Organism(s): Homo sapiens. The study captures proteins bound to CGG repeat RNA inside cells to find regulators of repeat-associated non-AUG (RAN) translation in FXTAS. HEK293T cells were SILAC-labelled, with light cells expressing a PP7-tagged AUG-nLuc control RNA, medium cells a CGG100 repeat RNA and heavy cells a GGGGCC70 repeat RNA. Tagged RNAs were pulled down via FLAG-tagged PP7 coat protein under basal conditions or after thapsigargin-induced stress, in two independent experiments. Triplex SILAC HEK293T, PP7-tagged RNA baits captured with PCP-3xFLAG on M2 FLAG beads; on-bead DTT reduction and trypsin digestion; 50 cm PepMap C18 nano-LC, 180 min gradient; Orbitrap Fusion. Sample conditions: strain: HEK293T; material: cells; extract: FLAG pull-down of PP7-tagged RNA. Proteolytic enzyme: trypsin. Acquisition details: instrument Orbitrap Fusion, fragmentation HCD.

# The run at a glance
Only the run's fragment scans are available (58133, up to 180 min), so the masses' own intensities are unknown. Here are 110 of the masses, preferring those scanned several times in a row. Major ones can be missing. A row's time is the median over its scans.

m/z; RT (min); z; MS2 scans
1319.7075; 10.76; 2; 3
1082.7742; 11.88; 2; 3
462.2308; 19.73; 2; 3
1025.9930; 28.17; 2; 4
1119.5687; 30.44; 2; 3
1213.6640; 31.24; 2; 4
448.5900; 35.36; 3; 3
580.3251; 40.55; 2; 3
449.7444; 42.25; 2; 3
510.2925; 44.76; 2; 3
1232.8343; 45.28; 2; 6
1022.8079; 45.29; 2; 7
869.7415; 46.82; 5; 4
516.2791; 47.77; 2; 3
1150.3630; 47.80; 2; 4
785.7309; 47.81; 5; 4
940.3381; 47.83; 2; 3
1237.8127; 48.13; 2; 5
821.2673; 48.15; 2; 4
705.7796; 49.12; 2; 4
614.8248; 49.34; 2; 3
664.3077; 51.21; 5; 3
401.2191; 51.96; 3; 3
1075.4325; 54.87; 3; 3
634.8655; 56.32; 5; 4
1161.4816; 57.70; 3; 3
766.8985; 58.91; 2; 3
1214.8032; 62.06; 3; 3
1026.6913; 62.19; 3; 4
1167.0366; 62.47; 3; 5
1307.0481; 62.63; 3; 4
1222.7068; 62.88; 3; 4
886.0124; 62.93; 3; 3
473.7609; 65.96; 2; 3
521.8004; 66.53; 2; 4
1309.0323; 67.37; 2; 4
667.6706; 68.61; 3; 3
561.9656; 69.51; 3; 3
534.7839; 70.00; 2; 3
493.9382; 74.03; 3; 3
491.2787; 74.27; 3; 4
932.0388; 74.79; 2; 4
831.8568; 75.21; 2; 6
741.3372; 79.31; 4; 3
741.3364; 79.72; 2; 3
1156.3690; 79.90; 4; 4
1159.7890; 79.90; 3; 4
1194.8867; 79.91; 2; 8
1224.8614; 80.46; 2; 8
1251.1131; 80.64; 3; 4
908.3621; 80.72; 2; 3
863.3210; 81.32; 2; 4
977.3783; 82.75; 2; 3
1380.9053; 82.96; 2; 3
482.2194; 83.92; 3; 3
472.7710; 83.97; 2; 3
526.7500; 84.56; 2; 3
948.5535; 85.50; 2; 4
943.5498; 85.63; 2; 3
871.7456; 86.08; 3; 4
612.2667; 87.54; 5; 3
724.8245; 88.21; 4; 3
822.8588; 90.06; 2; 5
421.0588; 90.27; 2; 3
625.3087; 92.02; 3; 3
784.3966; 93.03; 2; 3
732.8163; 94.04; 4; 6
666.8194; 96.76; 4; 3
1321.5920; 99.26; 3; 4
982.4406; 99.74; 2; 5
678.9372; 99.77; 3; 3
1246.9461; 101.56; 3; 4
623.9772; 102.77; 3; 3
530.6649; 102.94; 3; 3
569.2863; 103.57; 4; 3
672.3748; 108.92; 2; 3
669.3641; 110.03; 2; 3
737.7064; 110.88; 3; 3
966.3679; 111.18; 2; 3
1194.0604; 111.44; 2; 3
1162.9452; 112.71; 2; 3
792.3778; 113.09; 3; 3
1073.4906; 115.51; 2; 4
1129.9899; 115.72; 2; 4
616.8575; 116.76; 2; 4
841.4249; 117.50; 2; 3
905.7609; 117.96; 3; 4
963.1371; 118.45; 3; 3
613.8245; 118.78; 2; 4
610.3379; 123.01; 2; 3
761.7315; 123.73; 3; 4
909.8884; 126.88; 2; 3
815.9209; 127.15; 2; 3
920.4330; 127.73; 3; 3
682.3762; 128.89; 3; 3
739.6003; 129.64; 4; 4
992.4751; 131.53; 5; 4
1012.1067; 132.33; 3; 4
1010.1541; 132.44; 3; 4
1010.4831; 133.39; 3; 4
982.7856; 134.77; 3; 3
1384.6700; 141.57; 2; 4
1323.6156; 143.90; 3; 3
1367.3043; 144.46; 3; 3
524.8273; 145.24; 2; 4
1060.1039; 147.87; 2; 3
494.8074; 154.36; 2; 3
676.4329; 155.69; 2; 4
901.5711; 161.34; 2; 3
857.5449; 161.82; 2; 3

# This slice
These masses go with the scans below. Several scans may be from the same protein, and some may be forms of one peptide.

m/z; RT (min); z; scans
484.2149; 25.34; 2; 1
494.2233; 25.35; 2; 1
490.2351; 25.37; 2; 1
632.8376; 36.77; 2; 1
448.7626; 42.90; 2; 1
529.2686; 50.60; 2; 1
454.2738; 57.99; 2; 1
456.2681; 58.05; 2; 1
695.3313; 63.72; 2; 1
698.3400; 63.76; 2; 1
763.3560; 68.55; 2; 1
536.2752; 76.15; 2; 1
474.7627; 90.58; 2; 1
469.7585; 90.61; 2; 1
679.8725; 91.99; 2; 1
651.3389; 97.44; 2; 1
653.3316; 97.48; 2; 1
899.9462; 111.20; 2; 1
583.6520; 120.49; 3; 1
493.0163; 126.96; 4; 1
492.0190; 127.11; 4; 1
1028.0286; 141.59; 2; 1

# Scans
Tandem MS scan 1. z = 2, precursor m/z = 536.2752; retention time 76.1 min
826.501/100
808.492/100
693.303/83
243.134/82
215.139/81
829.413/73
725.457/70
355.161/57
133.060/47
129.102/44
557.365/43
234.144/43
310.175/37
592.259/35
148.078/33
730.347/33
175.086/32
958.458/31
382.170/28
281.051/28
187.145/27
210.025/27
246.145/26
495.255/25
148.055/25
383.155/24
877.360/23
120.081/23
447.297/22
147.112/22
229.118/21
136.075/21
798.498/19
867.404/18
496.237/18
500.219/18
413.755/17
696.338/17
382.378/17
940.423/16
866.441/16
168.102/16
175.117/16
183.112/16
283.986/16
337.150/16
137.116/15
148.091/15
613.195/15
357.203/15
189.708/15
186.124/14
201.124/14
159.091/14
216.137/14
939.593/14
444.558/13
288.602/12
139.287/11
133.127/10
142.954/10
Top hit: LEVNMQAMK(+8.01)
Conf.: high, 99%
Peak annotations: 137.116 -> y1-H2O; 215.139 -> a2; 243.134 -> b2; 357.203 -> y3; 730.347 -> y6; 829.413 -> y7; 958.458 -> y8

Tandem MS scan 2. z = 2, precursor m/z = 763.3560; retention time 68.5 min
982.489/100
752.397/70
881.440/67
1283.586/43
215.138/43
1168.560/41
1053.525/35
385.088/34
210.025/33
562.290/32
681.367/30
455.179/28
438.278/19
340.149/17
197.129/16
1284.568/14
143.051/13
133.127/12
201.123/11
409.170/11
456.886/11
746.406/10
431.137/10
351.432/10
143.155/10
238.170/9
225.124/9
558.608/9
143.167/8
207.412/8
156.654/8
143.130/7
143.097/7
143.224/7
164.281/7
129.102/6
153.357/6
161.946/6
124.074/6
Top hit: ELDDATEANEGLSR(+6.02)
Conf.: high, 99%
Peak annotations: 201.123 -> internal-LS; 215.138 -> a2; 225.124 -> b2-H2O; 340.149 -> b3-H2O; 438.278 -> y4; 455.179 -> b4-H2O; 681.367 -> y6; 752.397 -> y7; 881.440 -> y8; 982.489 -> y9; 1053.525 -> y10; 1168.560 -> y11; 1283.586 -> y12

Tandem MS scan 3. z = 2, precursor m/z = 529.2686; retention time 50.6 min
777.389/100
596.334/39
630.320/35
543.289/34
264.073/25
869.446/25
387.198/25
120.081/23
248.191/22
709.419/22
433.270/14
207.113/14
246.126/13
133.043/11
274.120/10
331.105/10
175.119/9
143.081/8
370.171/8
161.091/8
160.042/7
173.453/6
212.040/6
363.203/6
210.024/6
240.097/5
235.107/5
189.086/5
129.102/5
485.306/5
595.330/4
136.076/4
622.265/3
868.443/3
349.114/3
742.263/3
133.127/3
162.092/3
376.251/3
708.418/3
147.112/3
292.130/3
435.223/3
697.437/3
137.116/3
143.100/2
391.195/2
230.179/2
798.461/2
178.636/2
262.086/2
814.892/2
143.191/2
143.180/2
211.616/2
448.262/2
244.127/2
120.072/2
Top hit: STC(+57.02)IYGGAPK(+4.03)
Conf.: high, 99%
Peak annotations: 133.043 -> imm(C(cam)); 133.127 -> y1-H2O; 136.076 -> imm(Y); 161.091 -> a2; 189.086 -> b2; 230.179 -> y2-H2O; 248.191 -> y2; 331.105 -> b3-H2O; 349.114 -> b3; 376.251 -> y4; 391.195 -> internal-IYGG; 433.270 -> y5; 435.223 -> y8²⁺; 596.334 -> y6; 709.419 -> y7; 869.446 -> y8

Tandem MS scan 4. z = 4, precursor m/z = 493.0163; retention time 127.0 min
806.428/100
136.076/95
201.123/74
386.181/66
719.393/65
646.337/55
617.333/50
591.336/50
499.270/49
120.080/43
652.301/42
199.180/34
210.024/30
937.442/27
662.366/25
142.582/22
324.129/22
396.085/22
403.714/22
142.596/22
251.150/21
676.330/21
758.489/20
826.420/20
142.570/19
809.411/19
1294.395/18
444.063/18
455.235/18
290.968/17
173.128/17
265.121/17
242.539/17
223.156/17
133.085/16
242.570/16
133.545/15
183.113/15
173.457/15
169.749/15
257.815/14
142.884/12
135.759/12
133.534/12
Top hit: TFHIFYQLLSGAGEHLK(+8.01)
Conf.: high, 99%
Peak annotations: 120.080 -> imm(F); 135.759 -> y3³⁺; 136.076 -> imm(Y); 173.128 -> internal-LS-CO; 183.113 -> internal-LS-H2O; 201.123 -> internal-LS; 223.156 -> internal-HI-CO; 251.150 -> internal-HI; 324.129 -> internal-GEH; 386.181 -> b3; 403.714 -> y8²⁺; 499.270 -> b4; 591.336 -> y5; 646.337 -> b5; 662.366 -> y6; 719.393 -> y7; 806.428 -> y8; 809.411 -> b6; 937.442 -> b7

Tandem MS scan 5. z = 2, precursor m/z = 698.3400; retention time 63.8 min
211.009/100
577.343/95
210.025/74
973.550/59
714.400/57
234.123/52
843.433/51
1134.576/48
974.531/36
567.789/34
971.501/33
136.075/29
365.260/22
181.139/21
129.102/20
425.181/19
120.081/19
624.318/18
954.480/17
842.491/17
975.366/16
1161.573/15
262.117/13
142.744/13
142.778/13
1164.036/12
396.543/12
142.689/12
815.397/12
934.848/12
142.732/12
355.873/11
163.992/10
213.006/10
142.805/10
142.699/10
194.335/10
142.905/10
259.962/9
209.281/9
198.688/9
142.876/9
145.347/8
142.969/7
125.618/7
Top hit: NFYQEHPDLAR(+6.02)
Conf.: high, 99%
Peak annotations: 120.081 -> imm(F); 136.075 -> imm(Y); 181.139 -> y1; 234.123 -> a2; 262.117 -> b2; 365.260 -> y3; 425.181 -> b3; 567.789 -> y9²⁺; 577.343 -> y5; 714.400 -> y6; 843.433 -> y7; 954.480 -> y8-NH3; 971.501 -> y8; 1134.576 -> y9

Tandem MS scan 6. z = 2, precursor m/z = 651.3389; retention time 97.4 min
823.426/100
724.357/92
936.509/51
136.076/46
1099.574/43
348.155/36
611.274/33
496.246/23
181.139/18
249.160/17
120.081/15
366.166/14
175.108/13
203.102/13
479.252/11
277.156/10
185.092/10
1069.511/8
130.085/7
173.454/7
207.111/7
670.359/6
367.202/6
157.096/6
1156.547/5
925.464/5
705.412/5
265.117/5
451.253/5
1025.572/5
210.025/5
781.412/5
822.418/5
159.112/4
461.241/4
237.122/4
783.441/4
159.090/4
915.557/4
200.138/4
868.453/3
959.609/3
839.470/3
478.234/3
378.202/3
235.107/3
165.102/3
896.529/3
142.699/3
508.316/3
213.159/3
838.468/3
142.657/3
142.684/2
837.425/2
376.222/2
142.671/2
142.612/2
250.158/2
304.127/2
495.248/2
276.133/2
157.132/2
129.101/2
Top hit: TTYLVLDEADR(+6.02)
Conf.: high, 99%
Peak annotations: 136.076 -> imm(Y); 175.108 -> a2; 181.139 -> y1; 185.092 -> b2-H2O; 203.102 -> b2; 213.159 -> internal-LV; 237.122 -> internal-TY-CO; 249.160 -> internal-YL-CO; 265.117 -> internal-TY; 277.156 -> internal-YL; 348.155 -> b3-H2O; 366.166 -> b3; 367.202 -> y3; 376.222 -> internal-YLV; 378.202 -> internal-TYL; 451.253 -> a4; 461.241 -> b4-H2O; 478.234 -> y4-H2O; 479.252 -> b4; 496.246 -> y4; 611.274 -> y5; 724.357 -> y6; 823.426 -> y7; 936.509 -> y8; 1099.574 -> y9

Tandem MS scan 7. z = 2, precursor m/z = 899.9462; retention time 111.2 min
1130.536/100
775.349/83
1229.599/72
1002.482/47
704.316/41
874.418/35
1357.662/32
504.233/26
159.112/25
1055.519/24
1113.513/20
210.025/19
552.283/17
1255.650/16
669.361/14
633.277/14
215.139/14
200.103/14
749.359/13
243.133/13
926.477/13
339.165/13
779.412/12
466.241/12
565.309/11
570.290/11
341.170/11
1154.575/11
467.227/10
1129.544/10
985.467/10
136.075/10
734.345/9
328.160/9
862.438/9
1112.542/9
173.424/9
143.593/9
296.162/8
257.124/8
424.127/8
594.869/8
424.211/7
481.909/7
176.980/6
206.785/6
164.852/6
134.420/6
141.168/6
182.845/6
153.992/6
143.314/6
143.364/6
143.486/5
Top hit: ELAQQVQQVAAEYC(+57.02)R(+6.02)
Conf.: high, 99%
Peak annotations: 136.075 -> imm(Y); 200.103 -> internal-AQ; 215.139 -> a2; 243.133 -> b2; 257.124 -> internal-QQ; 296.162 -> b3-H2O; 328.160 -> internal-AQQ; 341.170 -> y2; 504.233 -> y3; 552.283 -> b5-H2O; 570.290 -> b5; 633.277 -> y4; 669.361 -> b6; 704.316 -> y5; 775.349 -> y6; 779.412 -> b7-H2O; 874.418 -> y7; 1002.482 -> y8; 1113.513 -> y9-NH3; 1130.536 -> y9; 1229.599 -> y10; 1357.662 -> y11

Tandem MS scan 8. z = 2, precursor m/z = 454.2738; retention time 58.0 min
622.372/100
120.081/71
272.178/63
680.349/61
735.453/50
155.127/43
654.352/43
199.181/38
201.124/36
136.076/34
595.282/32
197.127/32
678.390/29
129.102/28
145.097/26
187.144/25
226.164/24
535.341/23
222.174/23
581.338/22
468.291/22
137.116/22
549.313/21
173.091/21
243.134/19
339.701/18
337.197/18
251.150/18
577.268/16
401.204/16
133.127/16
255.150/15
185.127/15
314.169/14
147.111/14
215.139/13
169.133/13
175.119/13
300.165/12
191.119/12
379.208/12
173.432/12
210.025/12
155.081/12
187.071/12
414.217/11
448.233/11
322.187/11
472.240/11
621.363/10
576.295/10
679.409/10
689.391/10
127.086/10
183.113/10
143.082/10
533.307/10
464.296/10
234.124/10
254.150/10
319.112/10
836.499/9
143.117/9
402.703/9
Top hit: ATISALEAK(+4.03)
Conf.: high, 99%
Peak annotations: 133.127 -> y1-H2O; 145.097 -> a2; 155.081 -> b2-H2O; 173.091 -> b2; 222.174 -> y2; 464.296 -> y4; 535.341 -> y5; 622.372 -> y6; 735.453 -> y7; 836.499 -> y8

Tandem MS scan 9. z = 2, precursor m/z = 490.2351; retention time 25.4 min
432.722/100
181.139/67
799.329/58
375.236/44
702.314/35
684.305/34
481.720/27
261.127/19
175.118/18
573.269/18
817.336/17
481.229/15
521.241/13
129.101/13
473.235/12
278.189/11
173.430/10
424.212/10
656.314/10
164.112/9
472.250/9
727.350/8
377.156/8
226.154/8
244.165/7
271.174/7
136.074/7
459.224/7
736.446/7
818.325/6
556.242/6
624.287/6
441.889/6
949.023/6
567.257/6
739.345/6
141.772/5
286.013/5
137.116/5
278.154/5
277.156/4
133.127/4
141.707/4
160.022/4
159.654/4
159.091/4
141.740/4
Top hit: DR(+6.02)ENYDR(+6.02)
Conf.: high, 99%
Peak annotations: 136.074 -> imm(Y); 164.112 -> y1-NH3; 181.139 -> y1; 261.127 -> b4²⁺; 278.154 -> b2; 424.212 -> y6-NH3²⁺; 432.722 -> y6²⁺; 459.224 -> y3; 481.229 -> parent-H2O²⁺; 481.720 -> parent-NH3²⁺; 521.241 -> b4; 556.242 -> y4-NH3; 573.269 -> y4; 684.305 -> b5; 702.314 -> y5; 799.329 -> b6

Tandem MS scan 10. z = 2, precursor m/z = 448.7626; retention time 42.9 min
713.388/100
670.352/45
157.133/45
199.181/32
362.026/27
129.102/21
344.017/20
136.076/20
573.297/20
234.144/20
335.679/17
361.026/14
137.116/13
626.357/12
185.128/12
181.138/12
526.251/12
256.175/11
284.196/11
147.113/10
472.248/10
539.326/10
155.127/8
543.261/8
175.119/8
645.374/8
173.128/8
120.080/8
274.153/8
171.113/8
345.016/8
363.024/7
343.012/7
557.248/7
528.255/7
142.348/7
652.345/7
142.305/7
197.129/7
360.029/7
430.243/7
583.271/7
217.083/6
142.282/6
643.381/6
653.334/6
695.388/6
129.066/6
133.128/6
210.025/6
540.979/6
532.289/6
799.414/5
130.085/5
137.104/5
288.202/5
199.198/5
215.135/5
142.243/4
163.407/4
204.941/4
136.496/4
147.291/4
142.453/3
Top hit: ILPTSETK(+8.01)
Conf.: high, 99%
Peak annotations: 137.116 -> y1-H2O; 155.127 -> y1; 199.181 -> a2; 256.175 -> y2; 335.679 -> y6²⁺; 472.248 -> y4; 573.297 -> y5; 652.345 -> y6-H2O; 670.352 -> y6

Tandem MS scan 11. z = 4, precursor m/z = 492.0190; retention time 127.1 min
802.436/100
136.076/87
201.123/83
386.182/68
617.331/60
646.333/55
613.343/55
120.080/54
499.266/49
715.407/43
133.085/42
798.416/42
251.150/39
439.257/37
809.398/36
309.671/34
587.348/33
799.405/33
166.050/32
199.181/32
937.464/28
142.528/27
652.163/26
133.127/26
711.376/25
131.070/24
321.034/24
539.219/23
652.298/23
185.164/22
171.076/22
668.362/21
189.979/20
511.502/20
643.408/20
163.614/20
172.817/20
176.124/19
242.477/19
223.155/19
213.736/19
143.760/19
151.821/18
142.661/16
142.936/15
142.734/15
Relative to scan 4, this peptide measures about 3.99 Da lighter. The peaks in common include that scan's b3, b4, b5, b6 and b7. Moved by the same mass: that scan's y5 to 587.348, y7 to 715.407, y8 to 802.436.
Top hit: TFHIFYQLLSGAGEHLK(+4.03)
Conf.: high, 99%
Peak annotations: 120.080 -> imm(F); 133.127 -> y1-H2O; 136.076 -> imm(Y); 386.182 -> b3; 499.266 -> b4; 587.348 -> y5; 646.333 -> b5; 715.407 -> y7; 802.436 -> y8; 809.398 -> b6; 937.464 -> b7

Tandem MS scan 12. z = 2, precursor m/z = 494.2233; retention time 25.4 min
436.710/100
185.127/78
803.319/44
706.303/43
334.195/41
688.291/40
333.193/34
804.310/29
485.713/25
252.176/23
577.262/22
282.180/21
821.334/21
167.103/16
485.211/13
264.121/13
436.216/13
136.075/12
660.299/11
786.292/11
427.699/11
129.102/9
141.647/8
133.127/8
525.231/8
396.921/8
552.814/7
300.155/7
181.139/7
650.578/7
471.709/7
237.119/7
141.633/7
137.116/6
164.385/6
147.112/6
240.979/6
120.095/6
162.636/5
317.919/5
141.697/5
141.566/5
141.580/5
Top hit: DR(+10.01)ENYDR(+10.01)
Conf.: high, 99%
Peak annotations: 136.075 -> imm(Y); 185.127 -> y1; 300.155 -> y2; 436.710 -> y6²⁺; 485.713 -> parent-NH3²⁺; 525.231 -> b4; 577.262 -> y4; 660.299 -> a5; 688.291 -> b5; 706.303 -> y5; 786.292 -> b6-NH3; 803.319 -> b6

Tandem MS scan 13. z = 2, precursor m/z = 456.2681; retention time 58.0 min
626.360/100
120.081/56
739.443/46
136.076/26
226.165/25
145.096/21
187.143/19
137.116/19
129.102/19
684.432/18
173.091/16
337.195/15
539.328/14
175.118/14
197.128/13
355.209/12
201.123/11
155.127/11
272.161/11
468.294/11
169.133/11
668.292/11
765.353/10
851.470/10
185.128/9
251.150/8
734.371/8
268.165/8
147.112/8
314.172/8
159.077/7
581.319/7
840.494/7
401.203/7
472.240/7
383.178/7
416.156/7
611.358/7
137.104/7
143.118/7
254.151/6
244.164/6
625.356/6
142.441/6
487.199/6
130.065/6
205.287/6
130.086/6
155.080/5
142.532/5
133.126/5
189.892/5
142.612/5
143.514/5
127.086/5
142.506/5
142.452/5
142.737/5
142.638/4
Against scan 8, this peptide measures about 3.99 Da heavier. Shared peaks include scan 8's b2. Moved by the same mass: scan 8's y2 to 226.165, y4 to 468.294, y5 to 539.328, y6 to 626.360, y7 to 739.443.
Top hit: ATISALEAK(+8.01)
Conf.: high, 99%
Peak annotations: 137.116 -> y1-H2O; 145.096 -> a2; 155.080 -> b2-H2O; 155.127 -> y1; 173.091 -> b2; 226.165 -> y2; 254.151 -> internal-ISA-H2O; 268.165 -> b3-H2O; 272.161 -> internal-ISA; 314.172 -> internal-ALE; 337.195 -> y3-H2O; 355.209 -> y3; 401.203 -> internal-SALE; 468.294 -> y4; 539.328 -> y5; 626.360 -> y6; 739.443 -> y7; 840.494 -> y8

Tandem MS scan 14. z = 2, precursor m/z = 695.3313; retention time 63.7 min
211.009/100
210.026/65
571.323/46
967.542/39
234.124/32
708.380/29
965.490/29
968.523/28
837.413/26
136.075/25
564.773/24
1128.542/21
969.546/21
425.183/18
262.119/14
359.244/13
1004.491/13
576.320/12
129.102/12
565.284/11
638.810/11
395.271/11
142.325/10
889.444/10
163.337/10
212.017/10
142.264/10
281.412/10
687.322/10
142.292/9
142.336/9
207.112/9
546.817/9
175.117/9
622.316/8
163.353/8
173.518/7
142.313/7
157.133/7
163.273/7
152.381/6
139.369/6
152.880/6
Relative to scan 5, the neutral mass is about 6.02 Da lighter. The peaks in common include scan 5's b2 and b3. Shifted by that mass: scan 5's y1 to 175.117, y3 to 359.244, y5 to 571.323, y6 to 708.380, y7 to 837.413.
Top hit: NFYQEHPDLAR
Conf.: high, 99%
Peak annotations: 136.075 -> imm(Y); 175.117 -> y1; 234.124 -> a2; 262.119 -> b2; 359.244 -> y3; 425.183 -> b3; 564.773 -> y9²⁺; 571.323 -> y5; 708.380 -> y6; 837.413 -> y7; 965.490 -> y8; 1128.542 -> y9

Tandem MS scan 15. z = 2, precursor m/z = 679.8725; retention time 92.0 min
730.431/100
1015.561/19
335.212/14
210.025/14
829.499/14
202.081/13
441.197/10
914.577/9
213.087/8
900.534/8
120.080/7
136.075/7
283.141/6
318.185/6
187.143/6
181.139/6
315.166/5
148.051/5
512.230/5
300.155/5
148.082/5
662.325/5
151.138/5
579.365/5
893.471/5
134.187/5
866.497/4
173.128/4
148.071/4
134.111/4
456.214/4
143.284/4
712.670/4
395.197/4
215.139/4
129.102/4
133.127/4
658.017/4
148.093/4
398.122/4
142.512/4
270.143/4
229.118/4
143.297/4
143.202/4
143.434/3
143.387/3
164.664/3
Top hit: ETIDAVPNAIPGR(+6.02)
Conf.: high, 99%
Peak annotations: 181.139 -> y1; 187.143 -> internal-TI-CO; 213.087 -> b2-H2O; 215.139 -> internal-TI; 229.118 -> internal-ID; 283.141 -> internal-PNA; 300.155 -> internal-IDA; 318.185 -> y3-NH3; 335.212 -> y3; 441.197 -> b4-H2O; 512.230 -> b5-H2O; 730.431 -> y7; 829.499 -> y8; 900.534 -> y9; 1015.561 -> y10

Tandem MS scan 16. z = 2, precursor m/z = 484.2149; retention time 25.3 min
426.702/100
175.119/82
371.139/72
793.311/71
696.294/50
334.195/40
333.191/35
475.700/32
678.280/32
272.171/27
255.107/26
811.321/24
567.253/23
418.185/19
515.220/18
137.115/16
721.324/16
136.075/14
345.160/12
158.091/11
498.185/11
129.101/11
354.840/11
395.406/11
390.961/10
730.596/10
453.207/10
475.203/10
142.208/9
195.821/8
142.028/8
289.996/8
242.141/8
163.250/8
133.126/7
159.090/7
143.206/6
Top hit: DRENYDR
Conf.: high, 99%
Peak annotations: 136.075 -> imm(Y); 158.091 -> y1-NH3; 175.119 -> y1; 255.107 -> b2-NH3; 418.185 -> y6-NH3²⁺; 426.702 -> y6²⁺; 453.207 -> y3; 475.700 -> parent-NH3²⁺; 515.220 -> b4; 567.253 -> y4; 678.280 -> b5; 696.294 -> y5; 793.311 -> b6

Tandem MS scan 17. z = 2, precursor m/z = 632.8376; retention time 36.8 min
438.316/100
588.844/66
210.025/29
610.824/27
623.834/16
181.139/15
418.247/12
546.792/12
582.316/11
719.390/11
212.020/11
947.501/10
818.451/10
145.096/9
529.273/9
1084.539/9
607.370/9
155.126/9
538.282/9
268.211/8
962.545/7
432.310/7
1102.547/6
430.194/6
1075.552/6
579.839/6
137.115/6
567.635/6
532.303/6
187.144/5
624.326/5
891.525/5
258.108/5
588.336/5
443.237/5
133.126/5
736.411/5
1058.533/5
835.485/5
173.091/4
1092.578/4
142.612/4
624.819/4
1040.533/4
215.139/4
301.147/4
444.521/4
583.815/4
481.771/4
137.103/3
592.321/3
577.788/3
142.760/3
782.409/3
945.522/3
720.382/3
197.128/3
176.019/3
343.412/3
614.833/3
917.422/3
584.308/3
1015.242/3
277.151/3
Top hit: TAQEVETYR(+6.02)R(+6.02)
Conf.: high, 99%
Peak annotations: 145.096 -> a2; 173.091 -> b2; 181.139 -> y1; 301.147 -> b3; 418.247 -> y6²⁺; 430.194 -> b4; 538.282 -> y8-NH3²⁺; 546.792 -> y8²⁺; 582.316 -> y9²⁺; 607.370 -> y4; 623.834 -> parent-H2O²⁺; 624.326 -> parent-NH3²⁺; 719.390 -> y5-NH3; 736.411 -> y5; 818.451 -> y6-NH3; 835.485 -> y6; 947.501 -> y7-NH3; 1075.552 -> y8-NH3; 1084.539 -> b9; 1092.578 -> y8

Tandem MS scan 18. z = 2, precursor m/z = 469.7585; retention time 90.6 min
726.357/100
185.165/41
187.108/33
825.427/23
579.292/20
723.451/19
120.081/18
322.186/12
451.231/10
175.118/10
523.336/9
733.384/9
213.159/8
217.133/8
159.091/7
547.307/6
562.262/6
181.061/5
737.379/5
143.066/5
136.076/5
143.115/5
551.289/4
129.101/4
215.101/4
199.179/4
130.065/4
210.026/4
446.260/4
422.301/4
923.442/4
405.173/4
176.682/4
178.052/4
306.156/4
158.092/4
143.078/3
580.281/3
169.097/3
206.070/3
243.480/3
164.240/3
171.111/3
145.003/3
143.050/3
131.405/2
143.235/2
Top hit: IVFQEFR
Conf.: high, 99%
Peak annotations: 120.081 -> imm(F); 158.092 -> y1-NH3; 175.118 -> y1; 185.165 -> a2; 213.159 -> b2; 322.186 -> y2; 405.173 -> internal-FQE; 451.231 -> y3; 562.262 -> y4-NH3; 579.292 -> y4; 726.357 -> y5; 825.427 -> y6

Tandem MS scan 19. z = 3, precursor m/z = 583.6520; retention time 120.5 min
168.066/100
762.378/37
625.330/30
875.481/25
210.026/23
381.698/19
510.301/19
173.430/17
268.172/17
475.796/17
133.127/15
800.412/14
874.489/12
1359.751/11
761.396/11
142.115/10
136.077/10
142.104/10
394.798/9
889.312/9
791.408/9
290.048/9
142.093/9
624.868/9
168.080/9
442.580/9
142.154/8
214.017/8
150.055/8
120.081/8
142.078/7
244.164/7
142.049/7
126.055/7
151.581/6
Top hit: K(+4.03)QELEEILHDLESR(+6.02)
Conf.: fairly high, 90%
Peak annotations: 244.164 -> b2-NH3; 268.172 -> y2; 381.698 -> y6²⁺; 510.301 -> y4; 625.330 -> y5; 761.396 -> b6; 800.412 -> y13-NH3²⁺; 874.489 -> b7; 875.481 -> y7

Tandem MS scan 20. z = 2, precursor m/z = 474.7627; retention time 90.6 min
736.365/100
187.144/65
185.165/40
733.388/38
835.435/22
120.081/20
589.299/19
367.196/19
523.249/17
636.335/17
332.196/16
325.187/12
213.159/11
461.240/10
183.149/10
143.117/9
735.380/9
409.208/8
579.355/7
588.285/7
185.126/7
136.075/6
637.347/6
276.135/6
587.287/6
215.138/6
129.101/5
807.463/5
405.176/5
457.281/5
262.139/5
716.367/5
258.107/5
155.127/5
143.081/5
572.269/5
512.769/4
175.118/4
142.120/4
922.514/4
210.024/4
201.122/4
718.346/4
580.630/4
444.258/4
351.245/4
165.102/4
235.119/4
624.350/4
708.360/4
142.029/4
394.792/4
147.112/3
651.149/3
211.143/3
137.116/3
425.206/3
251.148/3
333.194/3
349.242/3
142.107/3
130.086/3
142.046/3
Relative to scan 18, the neutral mass is about 10.01 Da heavier. The peaks in common include scan 18's b2. Moved by the same mass: that scan's y1 to 185.126, y2 to 332.196, y3 to 461.240, y4 to 589.299, y5 to 736.365.
Top hit: IVFQEFR(+10.01)
Conf.: high, 99%
Peak annotations: 120.081 -> imm(F); 185.126 -> y1; 185.165 -> a2; 213.159 -> b2; 258.107 -> internal-QE; 276.135 -> internal-FQ; 332.196 -> y2; 405.176 -> internal-FQE; 461.240 -> y3; 572.269 -> y4-NH3; 589.299 -> y4; 736.365 -> y5; 835.435 -> y6

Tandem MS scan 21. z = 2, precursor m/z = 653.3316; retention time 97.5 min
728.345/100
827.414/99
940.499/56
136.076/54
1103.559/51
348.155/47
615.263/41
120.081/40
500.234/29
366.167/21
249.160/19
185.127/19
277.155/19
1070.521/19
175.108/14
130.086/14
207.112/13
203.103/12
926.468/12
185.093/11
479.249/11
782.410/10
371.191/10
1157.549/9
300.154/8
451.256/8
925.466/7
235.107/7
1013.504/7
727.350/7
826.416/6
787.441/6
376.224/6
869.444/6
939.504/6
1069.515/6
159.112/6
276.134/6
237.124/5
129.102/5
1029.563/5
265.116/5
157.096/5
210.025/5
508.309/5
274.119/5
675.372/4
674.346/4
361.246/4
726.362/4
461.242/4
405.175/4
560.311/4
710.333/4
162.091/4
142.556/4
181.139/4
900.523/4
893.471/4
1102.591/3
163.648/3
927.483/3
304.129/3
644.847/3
Relative to scan 6, the neutral mass is about 3.99 Da heavier. Recurring here: scan 6's b2, b3 and b4. Moved by the same mass: that scan's y1 to 185.127, y3 to 371.191, y4 to 500.234, y5 to 615.263, y6 to 728.345.
Top hit: TTYLVLDEADR(+10.01)
Conf.: high, 99%
Peak annotations: 136.076 -> imm(Y); 175.108 -> a2; 185.093 -> b2-H2O; 185.127 -> y1; 203.103 -> b2; 237.124 -> internal-TY-CO; 249.160 -> internal-YL-CO; 265.116 -> internal-TY; 277.155 -> internal-YL; 300.154 -> y2; 348.155 -> b3-H2O; 366.167 -> b3; 371.191 -> y3; 376.224 -> internal-YLV; 451.256 -> a4; 461.242 -> b4-H2O; 479.249 -> b4; 500.234 -> y4; 560.311 -> b5-H2O; 615.263 -> y5; 710.333 -> y6-H2O; 728.345 -> y6; 827.414 -> y7; 940.499 -> y8; 1103.559 -> y9

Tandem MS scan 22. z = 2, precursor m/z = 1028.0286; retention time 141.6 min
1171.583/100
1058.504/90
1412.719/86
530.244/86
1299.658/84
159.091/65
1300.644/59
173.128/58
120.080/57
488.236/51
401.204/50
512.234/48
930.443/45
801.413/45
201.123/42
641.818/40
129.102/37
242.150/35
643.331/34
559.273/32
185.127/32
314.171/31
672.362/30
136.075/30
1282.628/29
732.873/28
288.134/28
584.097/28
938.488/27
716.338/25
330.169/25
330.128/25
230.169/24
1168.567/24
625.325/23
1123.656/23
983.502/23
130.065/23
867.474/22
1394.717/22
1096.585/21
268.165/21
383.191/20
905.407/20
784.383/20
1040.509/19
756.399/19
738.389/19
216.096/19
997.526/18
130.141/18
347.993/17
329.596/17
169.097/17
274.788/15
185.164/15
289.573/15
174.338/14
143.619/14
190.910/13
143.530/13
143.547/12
Top hit: SLEAEILQLQEELASSER(+10.01)
Conf.: high, 99%
Peak annotations: 173.128 -> a2; 185.127 -> y1; 201.123 -> b2; 242.150 -> internal-LQ; 314.171 -> y2; 330.128 -> internal-EAE; 330.169 -> b3; 383.191 -> b4-H2O; 401.204 -> b4; 488.236 -> y4; 512.234 -> b5-H2O; 530.244 -> b5; 559.273 -> y5; 625.325 -> b6-H2O; 641.818 -> y11-NH3²⁺; 643.331 -> b6; 672.362 -> y6; 738.389 -> b7-H2O; 756.399 -> b7; 784.383 -> y7-NH3; 801.413 -> y7; 930.443 -> y8; 1040.509 -> y9-H2O; 1058.504 -> y9; 1171.583 -> y10; 1282.628 -> y11-NH3; 1299.658 -> y11; 1394.717 -> y12-H2O; 1412.719 -> y12

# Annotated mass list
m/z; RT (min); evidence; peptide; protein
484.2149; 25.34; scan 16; DRENYDR; DDX5
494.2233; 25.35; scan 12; DR(+10.01)ENYDR(+10.01); DDX5
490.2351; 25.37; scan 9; DR(+6.02)ENYDR(+6.02); DDX5
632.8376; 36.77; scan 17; TAQEVETYR(+6.02)R(+6.02); DDX5
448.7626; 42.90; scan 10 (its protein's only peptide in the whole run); ILPTSETK(+8.01); SON (rests on one peptide)
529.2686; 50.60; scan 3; STC(+57.02)IYGGAPK(+4.03); DDX5 (or a close relative)
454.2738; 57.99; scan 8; ATISALEAK(+4.03); MYH10
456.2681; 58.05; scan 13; ATISALEAK(+8.01); MYH10
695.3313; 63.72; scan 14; NFYQEHPDLAR; DDX5
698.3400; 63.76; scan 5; NFYQEHPDLAR(+6.02); DDX5
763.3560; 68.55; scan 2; ELDDATEANEGLSR(+6.02); MYH10
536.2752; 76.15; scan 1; LEVNMQAMK(+8.01); MYH10
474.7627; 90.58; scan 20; IVFQEFR(+10.01); MYH10 (or a close relative)
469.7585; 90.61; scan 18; IVFQEFR; MYH10 (or a close relative)
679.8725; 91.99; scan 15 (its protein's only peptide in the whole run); ETIDAVPNAIPGR(+6.02); ZNF207 (rests on one peptide)
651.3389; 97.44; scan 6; TTYLVLDEADR(+6.02); DDX5
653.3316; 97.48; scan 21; TTYLVLDEADR(+10.01); DDX5
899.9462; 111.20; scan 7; ELAQQVQQVAAEYC(+57.02)R(+6.02); DDX5
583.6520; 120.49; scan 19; K(+4.03)QELEEILHDLESR(+6.02); MYH10
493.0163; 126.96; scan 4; TFHIFYQLLSGAGEHLK(+8.01); MYH10
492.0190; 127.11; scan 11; TFHIFYQLLSGAGEHLK(+4.03); MYH10
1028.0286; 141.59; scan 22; SLEAEILQLQEELASSER(+10.01); MYH10

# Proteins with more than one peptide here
- Scans 1, 2, 4, 8, 11, 13, 18, 19, 20 and 22: 7 peptides of Myosin-10 (MYH10, P35580). These scans cover residues 280-296, 719-725, 917-930, 1565-1573, 1684-1701, 1814-1822 and 1906-1919 of its 1976 residues. 1 of the peptides could also come from a close relative.
- Scans 3, 5, 6, 7, 9, 12, 14, 16, 17 and 21: 6 peptides of Probable ATP-dependent RNA helicase DDX5 (DDX5, P17844). These scans cover residues 57-67, 69-78, 178-192, 198-207, 242-252 and 510-516 of its 614 residues. 1 of the peptides could also come from a close relative.